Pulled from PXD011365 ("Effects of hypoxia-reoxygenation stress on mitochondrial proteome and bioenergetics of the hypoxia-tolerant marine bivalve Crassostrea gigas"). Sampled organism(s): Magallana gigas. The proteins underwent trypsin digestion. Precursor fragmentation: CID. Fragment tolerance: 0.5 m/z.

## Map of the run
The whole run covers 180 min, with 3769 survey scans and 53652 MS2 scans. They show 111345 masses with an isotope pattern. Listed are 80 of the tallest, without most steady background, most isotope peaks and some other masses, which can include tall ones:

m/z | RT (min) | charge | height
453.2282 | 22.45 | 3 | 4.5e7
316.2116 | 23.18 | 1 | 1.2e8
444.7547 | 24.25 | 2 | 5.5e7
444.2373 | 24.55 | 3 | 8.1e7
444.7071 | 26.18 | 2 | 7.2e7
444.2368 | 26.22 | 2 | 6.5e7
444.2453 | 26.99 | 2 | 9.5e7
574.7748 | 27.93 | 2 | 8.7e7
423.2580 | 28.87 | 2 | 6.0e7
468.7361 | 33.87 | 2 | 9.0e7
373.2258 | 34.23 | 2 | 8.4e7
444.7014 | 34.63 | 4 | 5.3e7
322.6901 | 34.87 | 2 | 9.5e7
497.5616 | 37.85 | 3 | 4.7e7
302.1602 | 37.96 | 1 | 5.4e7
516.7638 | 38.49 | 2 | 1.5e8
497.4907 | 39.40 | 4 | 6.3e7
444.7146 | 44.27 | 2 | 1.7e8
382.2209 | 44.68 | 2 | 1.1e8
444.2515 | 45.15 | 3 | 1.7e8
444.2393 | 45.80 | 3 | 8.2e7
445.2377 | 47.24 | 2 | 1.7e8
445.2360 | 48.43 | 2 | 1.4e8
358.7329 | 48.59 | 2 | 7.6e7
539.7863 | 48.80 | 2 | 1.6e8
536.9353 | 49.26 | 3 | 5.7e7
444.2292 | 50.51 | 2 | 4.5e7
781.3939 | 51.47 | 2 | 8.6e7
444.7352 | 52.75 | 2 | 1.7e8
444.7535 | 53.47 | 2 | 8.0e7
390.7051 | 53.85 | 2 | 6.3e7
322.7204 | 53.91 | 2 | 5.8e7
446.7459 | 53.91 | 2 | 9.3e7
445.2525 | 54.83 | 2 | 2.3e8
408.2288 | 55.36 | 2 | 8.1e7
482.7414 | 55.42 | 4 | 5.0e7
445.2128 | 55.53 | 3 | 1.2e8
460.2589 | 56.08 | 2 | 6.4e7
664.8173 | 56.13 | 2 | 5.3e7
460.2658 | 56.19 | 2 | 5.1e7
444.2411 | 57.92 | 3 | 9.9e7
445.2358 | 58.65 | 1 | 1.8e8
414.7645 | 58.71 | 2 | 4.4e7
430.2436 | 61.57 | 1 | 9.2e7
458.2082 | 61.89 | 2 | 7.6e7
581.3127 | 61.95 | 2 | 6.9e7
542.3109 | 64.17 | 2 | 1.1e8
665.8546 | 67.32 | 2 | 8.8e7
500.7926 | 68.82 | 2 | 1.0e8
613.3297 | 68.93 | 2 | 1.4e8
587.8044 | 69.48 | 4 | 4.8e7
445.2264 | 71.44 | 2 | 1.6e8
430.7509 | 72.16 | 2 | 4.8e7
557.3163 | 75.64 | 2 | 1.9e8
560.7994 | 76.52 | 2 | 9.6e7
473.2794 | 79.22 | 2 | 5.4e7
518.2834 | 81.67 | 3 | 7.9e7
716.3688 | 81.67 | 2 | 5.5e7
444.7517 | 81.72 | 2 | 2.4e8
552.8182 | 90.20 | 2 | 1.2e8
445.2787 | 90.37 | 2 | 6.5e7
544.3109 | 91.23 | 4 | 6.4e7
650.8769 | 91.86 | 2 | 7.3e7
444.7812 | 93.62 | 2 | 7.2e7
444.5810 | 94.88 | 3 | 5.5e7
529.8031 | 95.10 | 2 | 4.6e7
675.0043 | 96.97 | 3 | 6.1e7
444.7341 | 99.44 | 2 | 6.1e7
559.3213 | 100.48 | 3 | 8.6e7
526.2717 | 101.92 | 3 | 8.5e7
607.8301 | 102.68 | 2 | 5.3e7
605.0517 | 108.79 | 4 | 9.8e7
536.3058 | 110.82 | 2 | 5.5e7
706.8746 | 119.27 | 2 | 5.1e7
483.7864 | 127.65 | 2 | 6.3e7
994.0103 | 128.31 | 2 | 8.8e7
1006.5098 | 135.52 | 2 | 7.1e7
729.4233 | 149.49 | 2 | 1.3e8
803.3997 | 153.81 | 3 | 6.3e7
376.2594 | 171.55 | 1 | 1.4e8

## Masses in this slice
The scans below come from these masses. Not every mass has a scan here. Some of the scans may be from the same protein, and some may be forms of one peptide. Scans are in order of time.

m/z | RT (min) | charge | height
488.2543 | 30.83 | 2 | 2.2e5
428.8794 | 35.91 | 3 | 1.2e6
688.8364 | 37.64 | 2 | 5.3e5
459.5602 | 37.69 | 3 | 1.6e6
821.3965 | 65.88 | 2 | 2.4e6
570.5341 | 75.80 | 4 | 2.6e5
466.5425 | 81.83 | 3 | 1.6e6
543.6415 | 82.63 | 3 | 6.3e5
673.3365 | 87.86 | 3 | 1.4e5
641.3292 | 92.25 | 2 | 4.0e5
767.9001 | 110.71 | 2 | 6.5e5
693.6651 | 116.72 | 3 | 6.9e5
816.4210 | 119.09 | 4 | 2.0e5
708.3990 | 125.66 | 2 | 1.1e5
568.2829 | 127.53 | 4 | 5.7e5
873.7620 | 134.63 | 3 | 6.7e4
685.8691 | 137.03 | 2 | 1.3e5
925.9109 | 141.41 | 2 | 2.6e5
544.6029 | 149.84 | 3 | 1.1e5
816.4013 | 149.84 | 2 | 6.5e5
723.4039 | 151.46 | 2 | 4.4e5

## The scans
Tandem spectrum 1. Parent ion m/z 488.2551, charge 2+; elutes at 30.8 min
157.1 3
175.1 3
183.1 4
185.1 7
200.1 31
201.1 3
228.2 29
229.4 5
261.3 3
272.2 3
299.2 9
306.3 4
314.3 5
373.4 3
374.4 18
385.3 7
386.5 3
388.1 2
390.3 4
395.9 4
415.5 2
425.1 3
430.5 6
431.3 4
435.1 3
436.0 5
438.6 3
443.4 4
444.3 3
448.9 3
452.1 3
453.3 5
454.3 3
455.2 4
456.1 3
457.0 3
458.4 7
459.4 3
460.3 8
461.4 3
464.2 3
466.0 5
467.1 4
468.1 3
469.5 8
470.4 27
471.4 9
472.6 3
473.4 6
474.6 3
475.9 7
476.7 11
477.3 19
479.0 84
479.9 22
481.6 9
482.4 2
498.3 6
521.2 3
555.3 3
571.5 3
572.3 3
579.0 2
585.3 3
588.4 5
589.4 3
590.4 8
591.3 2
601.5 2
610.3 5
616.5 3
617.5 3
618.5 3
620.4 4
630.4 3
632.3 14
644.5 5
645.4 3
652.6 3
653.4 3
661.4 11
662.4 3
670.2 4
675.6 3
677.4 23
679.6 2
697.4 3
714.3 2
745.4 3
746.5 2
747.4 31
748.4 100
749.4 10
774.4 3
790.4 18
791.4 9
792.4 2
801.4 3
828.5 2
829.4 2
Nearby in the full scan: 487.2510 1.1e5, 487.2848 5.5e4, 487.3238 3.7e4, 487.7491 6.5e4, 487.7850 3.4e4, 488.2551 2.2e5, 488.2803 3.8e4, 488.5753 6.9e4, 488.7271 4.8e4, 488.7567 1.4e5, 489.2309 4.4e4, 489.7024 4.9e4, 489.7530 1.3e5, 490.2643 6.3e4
Peak identities:
  175.1 y1
  200.1 a2
  228.2 b2
  299.2 b3
  306.3 y2
  479.0 parent-H2O++
  571.5 b6
  620.4 y5
  653.4 b7-NH3
  677.4 y6
  748.4 y7
  749.4 y7 isotope
  801.4 b8
Call: NIAGSQVMR (confidence 0.99)
Source protein: Uncharacterized protein (CGI_10027408, K1QLI8, Magallana gigas)

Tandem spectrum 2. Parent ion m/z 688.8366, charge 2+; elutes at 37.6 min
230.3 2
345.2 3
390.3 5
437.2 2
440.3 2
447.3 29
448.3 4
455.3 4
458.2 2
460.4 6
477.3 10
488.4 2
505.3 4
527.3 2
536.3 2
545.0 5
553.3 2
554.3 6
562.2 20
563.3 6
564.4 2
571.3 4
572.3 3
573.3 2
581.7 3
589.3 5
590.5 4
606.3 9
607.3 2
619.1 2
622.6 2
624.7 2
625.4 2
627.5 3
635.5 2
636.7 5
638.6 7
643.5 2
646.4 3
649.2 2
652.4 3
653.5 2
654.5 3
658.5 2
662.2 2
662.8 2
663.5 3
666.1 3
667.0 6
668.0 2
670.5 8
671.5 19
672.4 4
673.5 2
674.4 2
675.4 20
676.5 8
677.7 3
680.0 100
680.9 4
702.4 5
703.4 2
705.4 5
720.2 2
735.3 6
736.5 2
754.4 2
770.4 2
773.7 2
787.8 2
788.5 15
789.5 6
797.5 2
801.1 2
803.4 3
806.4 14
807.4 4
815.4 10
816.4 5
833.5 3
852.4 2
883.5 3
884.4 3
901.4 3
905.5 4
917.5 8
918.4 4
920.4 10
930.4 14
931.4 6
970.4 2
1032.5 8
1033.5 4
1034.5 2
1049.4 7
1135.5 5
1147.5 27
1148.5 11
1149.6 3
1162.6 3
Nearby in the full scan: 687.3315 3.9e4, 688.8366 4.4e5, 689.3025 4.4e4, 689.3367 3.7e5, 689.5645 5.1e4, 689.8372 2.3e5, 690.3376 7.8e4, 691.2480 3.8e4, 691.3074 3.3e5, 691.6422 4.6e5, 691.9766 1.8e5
Peak identities:
  455.3 b4-NH3
  505.3 y4
  553.3 b5-H2O
  554.3 b5-NH3
  571.3 b5
  589.3 y5-NH3
  606.3 y5
  607.3 y5 isotope
  680.0 parent-H2O++
  735.3 y6
  736.5 y6 isotope
  788.5 y7-H2O
  806.4 y7
  807.4 y7 isotope
  905.5 y8
  1135.5 y10
Call: QLTEVAETSENR (confidence 0.99)
Source protein: Tropomyosin (A0A8W8HLG1, Magallana gigas)

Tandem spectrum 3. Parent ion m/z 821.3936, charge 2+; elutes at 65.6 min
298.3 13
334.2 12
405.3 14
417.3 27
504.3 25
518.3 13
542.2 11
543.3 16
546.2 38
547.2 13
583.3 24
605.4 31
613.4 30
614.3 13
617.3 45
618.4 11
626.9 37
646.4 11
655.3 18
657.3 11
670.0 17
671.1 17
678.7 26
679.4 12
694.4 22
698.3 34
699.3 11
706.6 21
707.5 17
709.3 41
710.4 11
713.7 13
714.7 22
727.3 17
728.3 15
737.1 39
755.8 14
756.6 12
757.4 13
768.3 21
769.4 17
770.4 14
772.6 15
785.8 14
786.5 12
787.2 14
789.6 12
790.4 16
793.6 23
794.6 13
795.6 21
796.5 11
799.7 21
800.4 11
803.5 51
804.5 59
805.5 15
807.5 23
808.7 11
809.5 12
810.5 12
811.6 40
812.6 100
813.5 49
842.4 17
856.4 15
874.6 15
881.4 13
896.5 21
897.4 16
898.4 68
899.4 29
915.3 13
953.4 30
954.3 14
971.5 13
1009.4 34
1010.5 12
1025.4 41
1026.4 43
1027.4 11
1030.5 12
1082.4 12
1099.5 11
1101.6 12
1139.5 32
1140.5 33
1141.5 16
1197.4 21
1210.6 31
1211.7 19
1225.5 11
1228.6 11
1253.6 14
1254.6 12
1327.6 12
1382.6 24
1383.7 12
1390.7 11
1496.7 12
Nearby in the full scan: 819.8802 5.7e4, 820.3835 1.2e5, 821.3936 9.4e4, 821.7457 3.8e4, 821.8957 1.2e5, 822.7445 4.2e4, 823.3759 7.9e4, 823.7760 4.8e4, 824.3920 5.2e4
Peak identities:
  417.3 y3
  504.3 y4
  605.4 y5
  617.3 b5
  618.4 b5 isotope
  768.3 y6
  812.6 parent-H2O++
  856.4 b7-H2O
  896.5 y7
  1025.4 y8
  1140.5 y9
  1141.5 y9 isotope
  1225.5 b10
  1253.6 y10
  1254.6 y10 isotope
  1382.6 y11
  1383.7 y11 isotope
Call: MKELDEQYTSELR (confidence 0.99)
Source protein: Serine/threonine-protein kinase 10 (CGI_10009786, K1PC81, Magallana gigas)

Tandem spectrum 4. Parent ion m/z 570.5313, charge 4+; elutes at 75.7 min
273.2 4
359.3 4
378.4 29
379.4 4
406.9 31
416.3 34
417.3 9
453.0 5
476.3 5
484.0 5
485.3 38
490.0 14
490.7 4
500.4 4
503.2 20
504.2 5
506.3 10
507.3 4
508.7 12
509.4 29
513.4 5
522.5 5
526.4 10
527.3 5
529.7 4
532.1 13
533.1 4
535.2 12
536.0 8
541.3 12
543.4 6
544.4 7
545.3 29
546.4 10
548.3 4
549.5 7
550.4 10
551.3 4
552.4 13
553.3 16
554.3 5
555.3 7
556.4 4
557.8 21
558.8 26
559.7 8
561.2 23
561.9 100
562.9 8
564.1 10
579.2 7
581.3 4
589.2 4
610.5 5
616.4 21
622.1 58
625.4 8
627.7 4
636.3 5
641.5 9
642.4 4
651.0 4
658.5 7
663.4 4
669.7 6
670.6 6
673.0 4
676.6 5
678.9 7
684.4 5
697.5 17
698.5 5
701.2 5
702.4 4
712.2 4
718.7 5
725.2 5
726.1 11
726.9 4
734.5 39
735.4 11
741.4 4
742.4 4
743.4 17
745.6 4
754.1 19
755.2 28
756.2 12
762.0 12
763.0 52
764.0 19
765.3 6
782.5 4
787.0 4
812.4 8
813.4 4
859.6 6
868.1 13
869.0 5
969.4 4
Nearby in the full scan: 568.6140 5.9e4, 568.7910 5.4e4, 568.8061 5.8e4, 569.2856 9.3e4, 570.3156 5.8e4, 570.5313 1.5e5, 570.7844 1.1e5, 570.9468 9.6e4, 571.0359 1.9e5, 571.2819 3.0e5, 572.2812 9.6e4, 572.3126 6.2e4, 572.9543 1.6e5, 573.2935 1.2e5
Peak identities:
  359.3 y3
  378.4 y7++
  406.9 y8++
  416.3 y4
  417.3 y4 isotope
  541.3 b14+++ or y15+++
  545.3 y5
  546.4 y5 isotope
  561.9 b9++
  622.1 b16+++
  734.5 b12++
  743.4 y14++
  763.0 b13++
  812.4 y8
  813.4 y8 isotope
  868.1 b15++ or y16-H2O++
Call: QFHNMHTLIC(+57.02)GQGPIEGIAR (confidence 0.90)
Source protein: Cat eye syndrome critical region protein 5 (A0A8W8LS62, Magallana gigas)

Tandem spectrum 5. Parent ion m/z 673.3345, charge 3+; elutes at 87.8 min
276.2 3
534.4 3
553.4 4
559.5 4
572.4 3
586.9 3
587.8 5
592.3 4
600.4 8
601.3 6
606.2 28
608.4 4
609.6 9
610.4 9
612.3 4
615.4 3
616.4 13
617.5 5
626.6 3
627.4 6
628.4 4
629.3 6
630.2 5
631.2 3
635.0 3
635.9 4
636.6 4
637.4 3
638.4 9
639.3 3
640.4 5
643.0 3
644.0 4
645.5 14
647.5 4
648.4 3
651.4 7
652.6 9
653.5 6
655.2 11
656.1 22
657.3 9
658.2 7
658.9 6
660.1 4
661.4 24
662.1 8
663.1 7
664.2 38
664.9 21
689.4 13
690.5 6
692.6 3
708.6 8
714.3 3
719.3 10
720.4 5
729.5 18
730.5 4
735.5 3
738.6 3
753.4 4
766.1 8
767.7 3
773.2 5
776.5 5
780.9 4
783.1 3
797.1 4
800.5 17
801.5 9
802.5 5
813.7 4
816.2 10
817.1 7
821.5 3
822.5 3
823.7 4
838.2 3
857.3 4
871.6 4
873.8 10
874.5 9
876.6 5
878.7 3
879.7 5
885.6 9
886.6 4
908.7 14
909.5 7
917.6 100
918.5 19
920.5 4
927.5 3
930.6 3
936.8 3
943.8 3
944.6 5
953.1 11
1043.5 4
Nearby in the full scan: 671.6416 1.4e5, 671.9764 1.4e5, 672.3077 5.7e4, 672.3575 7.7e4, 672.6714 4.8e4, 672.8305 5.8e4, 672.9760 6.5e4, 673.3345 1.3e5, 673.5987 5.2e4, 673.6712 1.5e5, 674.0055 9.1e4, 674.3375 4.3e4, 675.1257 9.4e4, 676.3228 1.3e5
Peak identities:
  609.6 b11++
  616.4 y5
  617.5 y5 isotope
  645.5 b12++
  708.6 y12++
  729.5 y6
  730.5 y6 isotope
  766.1 y13++
  800.5 y7
  801.5 y7 isotope
  873.8 y15++
  917.6 y16++
  953.1 y17++
  1043.5 y9
Call: LASDTDEKDNEAINEILK (confidence 0.99)
Source protein: ADP-ribosylation factor-binding protein GGA3 (CGI_10019309, K1R3V5, Magallana gigas)

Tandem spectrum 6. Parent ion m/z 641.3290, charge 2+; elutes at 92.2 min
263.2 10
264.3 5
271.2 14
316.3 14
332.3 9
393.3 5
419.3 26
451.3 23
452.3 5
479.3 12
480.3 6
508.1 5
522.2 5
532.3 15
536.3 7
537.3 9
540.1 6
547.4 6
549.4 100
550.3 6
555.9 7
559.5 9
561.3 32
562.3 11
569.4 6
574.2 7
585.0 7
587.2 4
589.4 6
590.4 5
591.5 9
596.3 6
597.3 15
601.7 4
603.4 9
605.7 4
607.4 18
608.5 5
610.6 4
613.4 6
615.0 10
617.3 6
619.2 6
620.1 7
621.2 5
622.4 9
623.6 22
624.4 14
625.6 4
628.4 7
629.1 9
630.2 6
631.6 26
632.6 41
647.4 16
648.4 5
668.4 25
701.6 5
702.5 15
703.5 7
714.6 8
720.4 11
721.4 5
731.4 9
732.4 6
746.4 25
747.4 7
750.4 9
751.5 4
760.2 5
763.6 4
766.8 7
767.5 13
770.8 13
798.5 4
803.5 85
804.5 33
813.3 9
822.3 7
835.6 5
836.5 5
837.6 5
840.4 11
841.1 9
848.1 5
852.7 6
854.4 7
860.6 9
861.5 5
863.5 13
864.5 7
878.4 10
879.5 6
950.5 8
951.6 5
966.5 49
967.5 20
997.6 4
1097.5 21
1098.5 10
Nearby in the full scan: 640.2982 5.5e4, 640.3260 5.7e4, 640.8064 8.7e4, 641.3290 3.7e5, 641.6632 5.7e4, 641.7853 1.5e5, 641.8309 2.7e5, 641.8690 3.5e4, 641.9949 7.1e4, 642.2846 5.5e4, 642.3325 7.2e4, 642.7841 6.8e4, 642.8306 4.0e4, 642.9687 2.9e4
Peak identities:
  316.3 b3
  332.3 y3
  419.3 y4
  451.3 a4
  479.3 b4
  532.3 y5
  536.3 b5
  549.4 y10++
  617.3 b6-H2O
  632.6 parent-H2O++
  647.4 y6
  648.4 y6 isotope
  746.4 y7
  747.4 y7 isotope
  750.4 b7
  751.5 b7 isotope
  803.5 y8
  804.5 y8 isotope
  863.5 b8
  864.5 b8 isotope
  950.5 b9
  951.6 b9 isotope
  966.5 y9
  967.5 y9 isotope
  1097.5 y10
  1098.5 y10 isotope
Call: LAMYGVDLSNAK (confidence 0.99)
Source protein: FERM domain-containing protein (A0A8W8IDW5, Magallana gigas)

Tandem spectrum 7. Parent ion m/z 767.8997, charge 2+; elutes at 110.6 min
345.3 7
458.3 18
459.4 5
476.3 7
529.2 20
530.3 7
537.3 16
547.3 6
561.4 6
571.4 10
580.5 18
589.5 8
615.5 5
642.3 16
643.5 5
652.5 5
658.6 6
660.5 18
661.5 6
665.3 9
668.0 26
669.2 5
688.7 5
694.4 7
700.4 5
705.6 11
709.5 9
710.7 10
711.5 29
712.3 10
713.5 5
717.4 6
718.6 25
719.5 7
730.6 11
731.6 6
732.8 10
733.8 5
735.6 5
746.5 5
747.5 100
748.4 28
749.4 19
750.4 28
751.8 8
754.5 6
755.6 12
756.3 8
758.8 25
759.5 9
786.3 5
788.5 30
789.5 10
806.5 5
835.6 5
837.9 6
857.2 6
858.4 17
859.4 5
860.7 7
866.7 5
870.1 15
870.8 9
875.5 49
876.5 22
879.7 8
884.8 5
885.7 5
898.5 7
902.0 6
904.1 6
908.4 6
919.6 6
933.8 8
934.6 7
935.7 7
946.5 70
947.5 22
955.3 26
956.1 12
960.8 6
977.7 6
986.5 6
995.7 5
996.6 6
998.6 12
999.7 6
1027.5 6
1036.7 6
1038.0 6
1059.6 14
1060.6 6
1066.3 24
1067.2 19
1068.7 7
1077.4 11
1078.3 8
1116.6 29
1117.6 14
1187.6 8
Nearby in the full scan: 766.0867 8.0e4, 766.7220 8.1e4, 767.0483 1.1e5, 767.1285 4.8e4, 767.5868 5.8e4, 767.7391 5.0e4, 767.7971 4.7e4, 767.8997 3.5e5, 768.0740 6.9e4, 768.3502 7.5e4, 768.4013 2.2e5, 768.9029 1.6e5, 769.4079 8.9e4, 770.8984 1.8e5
Peak identities:
  458.3 b5-H2O
  459.4 b5-H2O isotope
  476.3 b5
  537.3 y5
  561.4 a6
  571.4 b6-H2O
  589.5 b6
  660.5 b7
  661.5 b7 isotope
  668.0 y13++
  711.5 y14++
  747.5 y7
  748.4 y7 isotope
  788.5 b8
  789.5 b8 isotope
  858.4 y8-NH3
  859.4 y8-NH3 isotope
  875.5 y8
  876.5 y8 isotope
  946.5 y9
  947.5 y9 isotope
  998.6 b10
  999.7 b10 isotope
  1059.6 y10
  1060.6 y10 isotope
  1068.7 b11-NH3
  1116.6 y11
  1117.6 y11 isotope
  1187.6 y12
Call: ISFAGLAQPISDGMK (confidence 0.99)
Source protein: NADH-ubiquinone oxidoreductase chain 1 (Q9T7K1, Magallana gigas)

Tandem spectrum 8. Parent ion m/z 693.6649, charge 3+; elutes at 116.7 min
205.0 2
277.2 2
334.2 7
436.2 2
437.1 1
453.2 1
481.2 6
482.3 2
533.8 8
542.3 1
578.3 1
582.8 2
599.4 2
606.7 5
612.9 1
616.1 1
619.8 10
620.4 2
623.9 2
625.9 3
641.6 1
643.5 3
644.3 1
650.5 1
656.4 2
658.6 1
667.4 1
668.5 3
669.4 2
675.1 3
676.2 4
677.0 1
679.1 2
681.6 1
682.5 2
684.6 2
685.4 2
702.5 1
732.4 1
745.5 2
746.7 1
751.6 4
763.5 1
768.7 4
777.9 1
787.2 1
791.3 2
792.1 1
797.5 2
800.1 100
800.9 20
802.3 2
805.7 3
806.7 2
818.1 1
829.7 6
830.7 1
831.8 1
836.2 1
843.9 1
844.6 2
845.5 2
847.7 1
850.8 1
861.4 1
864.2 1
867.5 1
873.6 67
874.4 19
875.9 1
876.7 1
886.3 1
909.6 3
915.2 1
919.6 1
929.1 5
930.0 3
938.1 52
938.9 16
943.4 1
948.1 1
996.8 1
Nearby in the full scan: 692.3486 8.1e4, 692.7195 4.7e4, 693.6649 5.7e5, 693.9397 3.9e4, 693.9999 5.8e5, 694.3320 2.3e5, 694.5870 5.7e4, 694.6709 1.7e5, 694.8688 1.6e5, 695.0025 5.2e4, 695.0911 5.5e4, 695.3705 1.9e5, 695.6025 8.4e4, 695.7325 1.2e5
Peak identities:
  205.0 b2
  334.2 b3
  481.2 b4
  482.3 b4 isotope
  533.8 y15+++
  582.8 y16+++
  619.8 y17-H2O+++
  643.5 y12++
  751.6 y14++
  800.1 y15++
  873.6 y16++
  929.1 y17-H2O++
  938.1 y17++
Call: GFEFPSEGSSAALLSWHEK (confidence 0.90)
Source protein: Actin-related protein 2/3 complex subunit 5 (CGI_10000611, K1P137, Magallana gigas)

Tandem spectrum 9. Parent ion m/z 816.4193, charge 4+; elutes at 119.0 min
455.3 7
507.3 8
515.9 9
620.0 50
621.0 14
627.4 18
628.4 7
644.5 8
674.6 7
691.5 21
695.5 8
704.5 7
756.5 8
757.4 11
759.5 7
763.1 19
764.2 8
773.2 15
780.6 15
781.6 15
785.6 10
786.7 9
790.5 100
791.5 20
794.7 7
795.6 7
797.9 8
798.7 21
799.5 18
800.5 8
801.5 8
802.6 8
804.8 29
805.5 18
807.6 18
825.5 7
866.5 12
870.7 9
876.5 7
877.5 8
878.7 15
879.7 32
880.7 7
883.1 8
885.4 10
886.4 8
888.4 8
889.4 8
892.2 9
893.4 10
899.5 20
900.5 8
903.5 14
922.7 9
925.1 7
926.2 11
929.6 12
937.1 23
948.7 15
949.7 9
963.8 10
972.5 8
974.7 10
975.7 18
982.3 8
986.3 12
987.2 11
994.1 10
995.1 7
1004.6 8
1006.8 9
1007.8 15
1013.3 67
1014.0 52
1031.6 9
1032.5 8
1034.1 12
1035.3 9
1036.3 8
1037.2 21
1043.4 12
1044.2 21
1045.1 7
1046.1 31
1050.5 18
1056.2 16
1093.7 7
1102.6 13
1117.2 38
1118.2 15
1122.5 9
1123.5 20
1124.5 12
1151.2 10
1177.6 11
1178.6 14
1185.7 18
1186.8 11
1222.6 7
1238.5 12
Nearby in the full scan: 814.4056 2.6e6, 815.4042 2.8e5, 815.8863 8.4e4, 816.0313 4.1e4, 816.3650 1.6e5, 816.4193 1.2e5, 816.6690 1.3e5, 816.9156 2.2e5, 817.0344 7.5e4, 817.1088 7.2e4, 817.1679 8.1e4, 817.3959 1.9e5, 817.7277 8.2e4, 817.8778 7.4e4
Peak identities:
  455.3 b4
  515.9 b9++
  620.0 y17+++ or y12++
  627.4 y7
  628.4 y7 isotope
  756.5 y8
  780.6 b7
  797.9 y15++
  876.5 b8-NH3
  879.7 y16++
  885.4 y9
  892.2 b15++
  948.7 b16++
  1117.2 y20++
  1177.6 b10
  1185.7 y21++
  1238.5 y12
Call: PQNDLVILHFNDVYNLEPQKEEPVGGAAR (confidence 0.99)
Source protein: Protein 5NUC (CGI_10022233, K1RDW4, Magallana gigas)

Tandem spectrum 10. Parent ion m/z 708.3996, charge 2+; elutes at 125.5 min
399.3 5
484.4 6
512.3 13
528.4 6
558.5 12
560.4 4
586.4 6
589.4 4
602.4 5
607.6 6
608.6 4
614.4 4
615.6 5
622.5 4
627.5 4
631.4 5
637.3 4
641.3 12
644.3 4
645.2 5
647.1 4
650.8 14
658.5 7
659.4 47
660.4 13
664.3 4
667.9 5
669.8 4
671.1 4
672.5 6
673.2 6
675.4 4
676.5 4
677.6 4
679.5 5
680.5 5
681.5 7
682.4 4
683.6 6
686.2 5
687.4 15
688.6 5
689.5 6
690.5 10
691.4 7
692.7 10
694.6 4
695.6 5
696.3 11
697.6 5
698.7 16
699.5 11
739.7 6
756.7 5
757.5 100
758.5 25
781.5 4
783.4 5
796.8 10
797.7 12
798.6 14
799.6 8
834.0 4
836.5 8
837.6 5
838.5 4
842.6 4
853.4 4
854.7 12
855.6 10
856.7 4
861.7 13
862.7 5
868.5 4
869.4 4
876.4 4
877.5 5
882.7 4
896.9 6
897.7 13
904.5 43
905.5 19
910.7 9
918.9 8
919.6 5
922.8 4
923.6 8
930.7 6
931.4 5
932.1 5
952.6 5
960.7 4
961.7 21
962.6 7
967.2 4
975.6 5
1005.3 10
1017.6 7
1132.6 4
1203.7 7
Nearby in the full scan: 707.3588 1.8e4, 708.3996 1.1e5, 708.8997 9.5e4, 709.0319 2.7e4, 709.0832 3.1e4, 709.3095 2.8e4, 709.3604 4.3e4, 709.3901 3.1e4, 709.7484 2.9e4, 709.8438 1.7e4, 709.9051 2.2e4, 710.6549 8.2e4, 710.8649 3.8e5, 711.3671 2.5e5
Peak identities:
  399.3 b4
  512.3 b5
  589.4 y5
  659.4 b6
  660.4 y6
  757.5 y7
  758.5 y7 isotope
  904.5 y8
  905.5 y8 isotope
  1017.6 y9
  1132.6 y10
  1203.7 y11
Call: VLADLFPASDIVR (confidence 0.99)
Source protein: Phosphodiesterase (A0A8W8LC08, Magallana gigas)

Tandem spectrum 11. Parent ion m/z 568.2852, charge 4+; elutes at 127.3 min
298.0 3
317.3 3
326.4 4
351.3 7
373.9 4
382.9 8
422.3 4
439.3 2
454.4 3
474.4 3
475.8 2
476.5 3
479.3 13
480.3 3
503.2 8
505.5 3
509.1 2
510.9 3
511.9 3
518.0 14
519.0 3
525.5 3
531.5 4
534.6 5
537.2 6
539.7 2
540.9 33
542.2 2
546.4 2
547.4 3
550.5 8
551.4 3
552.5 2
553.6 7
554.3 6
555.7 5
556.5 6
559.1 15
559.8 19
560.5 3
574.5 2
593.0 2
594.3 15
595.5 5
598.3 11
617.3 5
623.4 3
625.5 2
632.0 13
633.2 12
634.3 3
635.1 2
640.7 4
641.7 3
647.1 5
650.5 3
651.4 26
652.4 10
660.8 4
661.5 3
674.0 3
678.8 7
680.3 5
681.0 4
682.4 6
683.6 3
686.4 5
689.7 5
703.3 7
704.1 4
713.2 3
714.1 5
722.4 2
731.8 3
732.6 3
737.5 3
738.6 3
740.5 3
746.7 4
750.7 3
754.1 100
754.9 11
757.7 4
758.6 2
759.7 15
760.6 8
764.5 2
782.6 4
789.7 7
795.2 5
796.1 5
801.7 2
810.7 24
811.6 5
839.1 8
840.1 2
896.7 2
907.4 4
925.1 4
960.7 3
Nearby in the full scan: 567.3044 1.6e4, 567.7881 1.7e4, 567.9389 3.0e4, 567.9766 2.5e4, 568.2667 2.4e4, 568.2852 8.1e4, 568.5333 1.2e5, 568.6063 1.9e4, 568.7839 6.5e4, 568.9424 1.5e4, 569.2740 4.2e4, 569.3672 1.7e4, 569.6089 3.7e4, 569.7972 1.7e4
Peak identities:
  351.3 y3
  422.3 y4
  479.3 y5
  480.3 y5 isotope
  540.9 y15+++ or b14+++
  559.8 b15+++
  594.3 y6
  595.5 y6 isotope
  598.3 b16+++
  651.4 y7 or b6
  754.1 b13++
  764.5 y8
  810.7 y15++ or b14++
Call: DVDPSHKWEIIGELGDGAFGK (confidence 0.98)
Source protein: Serine/threonine-protein kinase 10 (CGI_10009786, K1PC81, Magallana gigas)

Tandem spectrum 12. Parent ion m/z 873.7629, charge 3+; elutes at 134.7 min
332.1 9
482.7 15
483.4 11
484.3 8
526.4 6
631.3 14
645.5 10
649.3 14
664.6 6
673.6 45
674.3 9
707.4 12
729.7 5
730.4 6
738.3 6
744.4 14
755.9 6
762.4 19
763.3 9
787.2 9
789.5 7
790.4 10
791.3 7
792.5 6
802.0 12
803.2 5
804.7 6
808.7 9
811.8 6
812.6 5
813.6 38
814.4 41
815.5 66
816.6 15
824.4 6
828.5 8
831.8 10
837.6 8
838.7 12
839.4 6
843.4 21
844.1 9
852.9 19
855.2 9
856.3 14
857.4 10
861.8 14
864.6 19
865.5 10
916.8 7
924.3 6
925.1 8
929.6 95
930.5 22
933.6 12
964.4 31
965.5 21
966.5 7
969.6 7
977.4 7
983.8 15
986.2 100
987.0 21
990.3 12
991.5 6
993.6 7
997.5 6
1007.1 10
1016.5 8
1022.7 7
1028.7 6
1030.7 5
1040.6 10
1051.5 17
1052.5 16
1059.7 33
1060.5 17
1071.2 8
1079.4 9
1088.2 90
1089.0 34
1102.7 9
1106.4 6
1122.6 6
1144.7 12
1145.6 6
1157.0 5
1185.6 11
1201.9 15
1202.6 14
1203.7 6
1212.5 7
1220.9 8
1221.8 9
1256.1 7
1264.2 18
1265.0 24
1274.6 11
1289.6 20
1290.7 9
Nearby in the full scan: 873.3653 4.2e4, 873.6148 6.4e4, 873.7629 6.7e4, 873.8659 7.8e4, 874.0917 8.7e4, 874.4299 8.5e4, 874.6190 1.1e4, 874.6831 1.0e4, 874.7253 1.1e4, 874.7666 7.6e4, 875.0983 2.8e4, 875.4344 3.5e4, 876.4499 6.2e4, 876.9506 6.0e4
Peak identities:
  332.1 b3
  631.3 b6-H2O
  649.3 b6
  673.6 y11++
  744.4 b7-H2O
  762.4 b7
  763.3 b7 isotope
  787.2 y13++
  802.0 y21+++
  815.5 y14++
  929.6 y16++
  986.2 y17++
  997.5 y8
  1059.7 y18++
  1088.2 y19++
  1144.7 y20++
  1274.6 b12
Call: SEDLGFILDGNLPNHYTFNPVEK (confidence 0.50); or SEDLGFILDGNIPNHYTFNPVEK (confidence 0.50)
Leucine and isoleucine cannot be told apart here.
Source protein: Interferon-induced protein 44-like protein (CGI_10001869, K1PLN7, Magallana gigas)

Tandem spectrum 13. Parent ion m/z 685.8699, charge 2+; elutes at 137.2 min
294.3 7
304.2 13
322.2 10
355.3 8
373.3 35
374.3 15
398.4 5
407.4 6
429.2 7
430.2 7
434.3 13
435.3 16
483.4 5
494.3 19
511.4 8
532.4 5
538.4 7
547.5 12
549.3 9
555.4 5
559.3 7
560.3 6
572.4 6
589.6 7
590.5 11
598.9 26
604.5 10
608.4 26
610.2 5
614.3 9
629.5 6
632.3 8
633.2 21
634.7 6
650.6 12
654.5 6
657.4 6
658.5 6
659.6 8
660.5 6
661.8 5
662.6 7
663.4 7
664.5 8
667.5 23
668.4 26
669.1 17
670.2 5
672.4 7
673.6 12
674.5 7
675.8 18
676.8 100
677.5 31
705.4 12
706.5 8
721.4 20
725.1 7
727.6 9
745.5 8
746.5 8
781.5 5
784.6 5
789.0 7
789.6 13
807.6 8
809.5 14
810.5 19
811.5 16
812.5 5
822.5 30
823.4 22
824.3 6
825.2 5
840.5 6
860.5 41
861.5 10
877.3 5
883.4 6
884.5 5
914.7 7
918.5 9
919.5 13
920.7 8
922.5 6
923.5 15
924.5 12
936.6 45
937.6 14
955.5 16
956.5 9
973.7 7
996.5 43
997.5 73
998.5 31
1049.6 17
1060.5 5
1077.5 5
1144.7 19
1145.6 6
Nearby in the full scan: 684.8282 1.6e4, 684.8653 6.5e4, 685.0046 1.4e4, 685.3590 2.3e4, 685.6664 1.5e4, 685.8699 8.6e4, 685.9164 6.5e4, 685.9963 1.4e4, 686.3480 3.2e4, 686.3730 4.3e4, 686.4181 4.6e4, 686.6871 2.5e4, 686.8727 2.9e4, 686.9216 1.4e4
Peak identities:
  304.2 b3-H2O
  322.2 b3
  435.3 b4
  494.3 y4
  532.4 b5-NH3
  549.3 b5
  598.9 y10++
  608.4 y5
  632.3 b6-H2O
  676.8 parent-H2O++
  721.4 y6
  822.5 y7
  918.5 y8-H2O
  919.5 y8-NH3
  920.7 y8-NH3 isotope
  936.6 y8
  937.6 y8 isotope
  1049.6 y9
  1060.5 b10-NH3
  1077.5 b10
Call: SSFLNTINSIFK (confidence 0.98)
Source protein: Interferon-induced protein 44-like protein (CGI_10001869, K1PLN7, Magallana gigas)

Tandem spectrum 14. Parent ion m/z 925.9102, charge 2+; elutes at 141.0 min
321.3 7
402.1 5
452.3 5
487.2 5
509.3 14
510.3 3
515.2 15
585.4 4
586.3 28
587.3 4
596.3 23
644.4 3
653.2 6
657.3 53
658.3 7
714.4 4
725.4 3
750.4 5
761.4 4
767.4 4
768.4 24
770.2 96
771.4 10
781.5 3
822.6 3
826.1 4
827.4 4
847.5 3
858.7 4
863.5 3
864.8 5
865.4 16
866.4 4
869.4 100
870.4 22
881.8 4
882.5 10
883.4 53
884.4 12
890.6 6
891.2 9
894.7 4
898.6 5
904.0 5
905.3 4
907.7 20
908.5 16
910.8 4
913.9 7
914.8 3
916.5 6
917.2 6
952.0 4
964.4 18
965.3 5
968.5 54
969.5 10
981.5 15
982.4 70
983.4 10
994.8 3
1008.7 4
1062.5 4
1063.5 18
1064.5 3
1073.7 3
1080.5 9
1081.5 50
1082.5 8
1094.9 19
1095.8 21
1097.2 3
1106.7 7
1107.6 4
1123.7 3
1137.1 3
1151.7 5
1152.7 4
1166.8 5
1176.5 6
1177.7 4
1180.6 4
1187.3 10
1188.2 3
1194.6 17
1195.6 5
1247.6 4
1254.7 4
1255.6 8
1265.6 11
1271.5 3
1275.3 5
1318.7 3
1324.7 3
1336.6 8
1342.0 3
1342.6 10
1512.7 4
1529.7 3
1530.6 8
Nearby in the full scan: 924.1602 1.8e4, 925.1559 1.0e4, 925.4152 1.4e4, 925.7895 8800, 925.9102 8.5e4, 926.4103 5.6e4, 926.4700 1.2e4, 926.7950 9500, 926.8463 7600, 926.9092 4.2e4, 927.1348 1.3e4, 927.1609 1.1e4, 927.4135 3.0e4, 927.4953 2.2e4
Peak identities: -
Call: unknown

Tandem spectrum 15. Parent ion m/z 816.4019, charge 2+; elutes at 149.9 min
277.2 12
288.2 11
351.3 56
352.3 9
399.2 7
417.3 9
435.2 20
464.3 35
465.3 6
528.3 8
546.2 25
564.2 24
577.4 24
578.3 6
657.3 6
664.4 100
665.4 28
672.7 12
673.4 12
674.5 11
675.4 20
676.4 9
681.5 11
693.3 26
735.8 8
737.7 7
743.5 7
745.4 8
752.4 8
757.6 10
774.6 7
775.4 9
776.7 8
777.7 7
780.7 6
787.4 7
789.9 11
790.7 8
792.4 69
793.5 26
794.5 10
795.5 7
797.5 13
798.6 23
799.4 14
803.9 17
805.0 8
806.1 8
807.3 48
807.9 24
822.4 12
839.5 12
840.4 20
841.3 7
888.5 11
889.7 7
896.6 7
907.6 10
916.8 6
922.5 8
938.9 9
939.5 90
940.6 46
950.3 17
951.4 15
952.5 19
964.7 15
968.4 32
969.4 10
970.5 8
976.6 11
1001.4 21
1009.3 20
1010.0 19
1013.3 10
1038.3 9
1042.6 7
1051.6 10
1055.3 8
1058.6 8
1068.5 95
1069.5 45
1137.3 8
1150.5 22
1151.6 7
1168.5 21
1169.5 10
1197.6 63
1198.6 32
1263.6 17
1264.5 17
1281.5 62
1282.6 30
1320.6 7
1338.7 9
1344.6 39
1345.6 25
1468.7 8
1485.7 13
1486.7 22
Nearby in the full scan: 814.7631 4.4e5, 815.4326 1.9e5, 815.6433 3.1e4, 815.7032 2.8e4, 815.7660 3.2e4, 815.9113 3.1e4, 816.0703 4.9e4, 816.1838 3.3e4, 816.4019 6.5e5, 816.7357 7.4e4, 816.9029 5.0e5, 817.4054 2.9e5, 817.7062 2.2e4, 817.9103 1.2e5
Peak identities:
  288.2 b3
  351.3 y3
  352.3 y3 isotope
  435.2 b4
  464.3 y4
  465.3 y4 isotope
  546.2 b5-H2O
  564.2 b5
  577.4 y5
  578.3 y5 isotope
  664.4 y6
  665.4 y6 isotope
  693.3 b6
  774.6 y7-H2O
  775.4 y7-NH3
  792.4 y7
  793.5 y7 isotope
  807.3 parent-H2O++
  822.4 b7-H2O
  840.4 b7
  841.3 b7 isotope
  922.5 y8-NH3
  939.5 y8
  940.6 y8 isotope
  950.3 b8-H2O
  968.4 b8
  969.4 b8 isotope
  1038.3 b9-NH3
  1055.3 b9
  1068.5 y9
  1069.5 y9 isotope
  1150.5 b10-H2O
  1168.5 b10
  1169.5 b10 isotope
  1197.6 y10
  1198.6 y10 isotope
  1263.6 b11-H2O
  1281.5 b11
  1282.6 b11 isotope
  1320.6 b12-H2O
  1338.7 b12
  1344.6 y11
  1345.6 y11 isotope
  1468.7 b13-NH3
  1485.7 b13
Call: TGEFEEFQSLIGFK (confidence 0.99)
Source protein: FERM domain-containing protein (A0A8W8IDW5, Magallana gigas)

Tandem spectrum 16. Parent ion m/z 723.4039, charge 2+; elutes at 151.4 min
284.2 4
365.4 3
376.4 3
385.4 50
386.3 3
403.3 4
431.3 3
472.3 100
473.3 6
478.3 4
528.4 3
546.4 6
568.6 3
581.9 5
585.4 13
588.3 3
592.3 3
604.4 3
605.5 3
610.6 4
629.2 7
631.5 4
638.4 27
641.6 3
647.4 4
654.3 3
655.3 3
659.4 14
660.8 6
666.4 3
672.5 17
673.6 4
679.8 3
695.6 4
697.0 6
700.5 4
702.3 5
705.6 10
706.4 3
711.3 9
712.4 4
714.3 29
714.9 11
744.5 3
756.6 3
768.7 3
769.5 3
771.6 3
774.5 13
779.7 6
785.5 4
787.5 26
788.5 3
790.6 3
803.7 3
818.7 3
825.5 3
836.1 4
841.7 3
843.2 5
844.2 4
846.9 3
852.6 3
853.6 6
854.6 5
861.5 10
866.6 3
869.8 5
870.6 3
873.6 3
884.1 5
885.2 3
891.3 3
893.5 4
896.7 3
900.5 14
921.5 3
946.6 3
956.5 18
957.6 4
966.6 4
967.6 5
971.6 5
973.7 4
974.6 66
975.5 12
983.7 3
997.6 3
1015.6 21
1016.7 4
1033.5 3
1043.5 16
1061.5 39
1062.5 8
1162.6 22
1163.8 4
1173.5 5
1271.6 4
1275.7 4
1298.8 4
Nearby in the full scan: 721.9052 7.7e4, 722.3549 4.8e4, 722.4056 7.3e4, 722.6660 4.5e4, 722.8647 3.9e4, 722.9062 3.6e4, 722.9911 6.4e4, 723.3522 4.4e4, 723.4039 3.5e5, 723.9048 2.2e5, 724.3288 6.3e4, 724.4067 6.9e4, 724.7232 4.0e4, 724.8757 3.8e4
Peak identities:
  284.2 b3
  385.4 y3
  386.3 y3 isotope
  403.3 a4
  431.3 b4
  472.3 y4
  473.3 y4 isotope
  528.4 b5-H2O
  546.4 b5
  585.4 y5
  638.4 y11++
  659.4 b6
  672.5 y6
  673.6 y6 isotope
  714.3 parent-H2O++
  769.5 y7-H2O
  774.5 b7
  787.5 y7
  788.5 y7 isotope
  861.5 b8
  900.5 y8
  946.6 a9
  956.5 b9-H2O
  957.6 b9-H2O isotope
  974.6 b9
  975.5 b9 isotope
  997.6 y9-H2O
  1015.6 y9
  1016.7 y9 isotope
  1043.5 b10-H2O
  1061.5 b10
  1062.5 b10 isotope
  1162.6 y10
  1163.8 y10 isotope
  1271.6 b12
  1275.7 y11
Call: GILFDIDSLSPLR (confidence 0.50); or GILFDLDSLSPLR (confidence 0.50)
Leucine and isoleucine cannot be told apart here.
Source protein: 2-aminoethanethiol dioxygenase (CGI_10016854, K1PXL5, Magallana gigas)

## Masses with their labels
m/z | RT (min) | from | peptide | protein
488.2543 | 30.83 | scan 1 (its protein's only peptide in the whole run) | NIAGSQVMR | Uncharacterized protein (K1QLI8) (rests on one peptide)
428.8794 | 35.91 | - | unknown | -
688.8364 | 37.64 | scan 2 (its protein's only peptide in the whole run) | QLTEVAETSENR | Tropomyosin (A0A8W8HLG1) (rests on one peptide)
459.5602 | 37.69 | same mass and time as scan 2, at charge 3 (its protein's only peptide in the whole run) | QLTEVAETSENR | Tropomyosin (A0A8W8HLG1) (rests on one peptide)
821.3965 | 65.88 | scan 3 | MKELDEQYTSELR | Serine/threonine-protein kinase 10 (K1PC81)
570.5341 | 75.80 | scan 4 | QFHNMHTLIC(+57.02)GQGPIEGIAR | Cat eye syndrome critical region protein 5 (A0A8W8LS62)
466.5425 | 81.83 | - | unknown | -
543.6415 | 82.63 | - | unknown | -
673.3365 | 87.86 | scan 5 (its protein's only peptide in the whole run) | LASDTDEKDNEAINEILK | ADP-ribosylation factor-binding protein GGA3 (K1R3V5) (rests on one peptide)
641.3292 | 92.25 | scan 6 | LAMYGVDLSNAK | FERM domain-containing protein (A0A8W8IDW5)
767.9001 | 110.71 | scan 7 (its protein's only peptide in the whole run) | ISFAGLAQPISDGMK | NADH-ubiquinone oxidoreductase chain 1 (Q9T7K1) (rests on one peptide)
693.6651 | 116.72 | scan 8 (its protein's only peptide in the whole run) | GFEFPSEGSSAALLSWHEK | Actin-related protein 2/3 complex subunit 5 (K1P137) (rests on one peptide)
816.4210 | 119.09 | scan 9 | PQNDLVILHFNDVYNLEPQKEEPVGGAAR | Protein 5NUC (K1RDW4)
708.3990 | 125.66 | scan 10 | VLADLFPASDIVR | Phosphodiesterase (A0A8W8LC08)
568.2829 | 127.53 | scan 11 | DVDPSHKWEIIGELGDGAFGK | Serine/threonine-protein kinase 10 (K1PC81)
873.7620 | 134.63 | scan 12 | SEDLGFILDGNLPNHYTFNPVEK (I or L uncertain) | Interferon-induced protein 44-like protein (K1PLN7)
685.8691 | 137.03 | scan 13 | SSFLNTINSIFK | Interferon-induced protein 44-like protein (K1PLN7)
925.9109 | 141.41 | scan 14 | unknown | -
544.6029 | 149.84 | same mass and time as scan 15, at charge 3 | TGEFEEFQSLIGFK | FERM domain-containing protein (A0A8W8IDW5)
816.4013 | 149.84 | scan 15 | TGEFEEFQSLIGFK | FERM domain-containing protein (A0A8W8IDW5)
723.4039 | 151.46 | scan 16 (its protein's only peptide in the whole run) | GILFDIDSLSPLR (I or L uncertain) | 2-aminoethanethiol dioxygenase (K1PXL5) (rests on one peptide)

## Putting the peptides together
- Scans 3 and 11: 2 peptides of Serine/threonine-protein kinase 10 (CGI_10009786, K1PC81, Magallana gigas). These scans cover residues 31-51 and 1225-1237 of its 1300 residues.
- Scans 6 and 15: 2 peptides of FERM domain-containing protein (A0A8W8IDW5, Magallana gigas). These scans cover residues 203-214 and 263-276 of its 575 residues.
- Scans 12 and 13: 2 peptides of Interferon-induced protein 44-like protein (CGI_10001869, K1PLN7, Magallana gigas). These scans cover residues 231-242 and 294-316 of its 469 residues.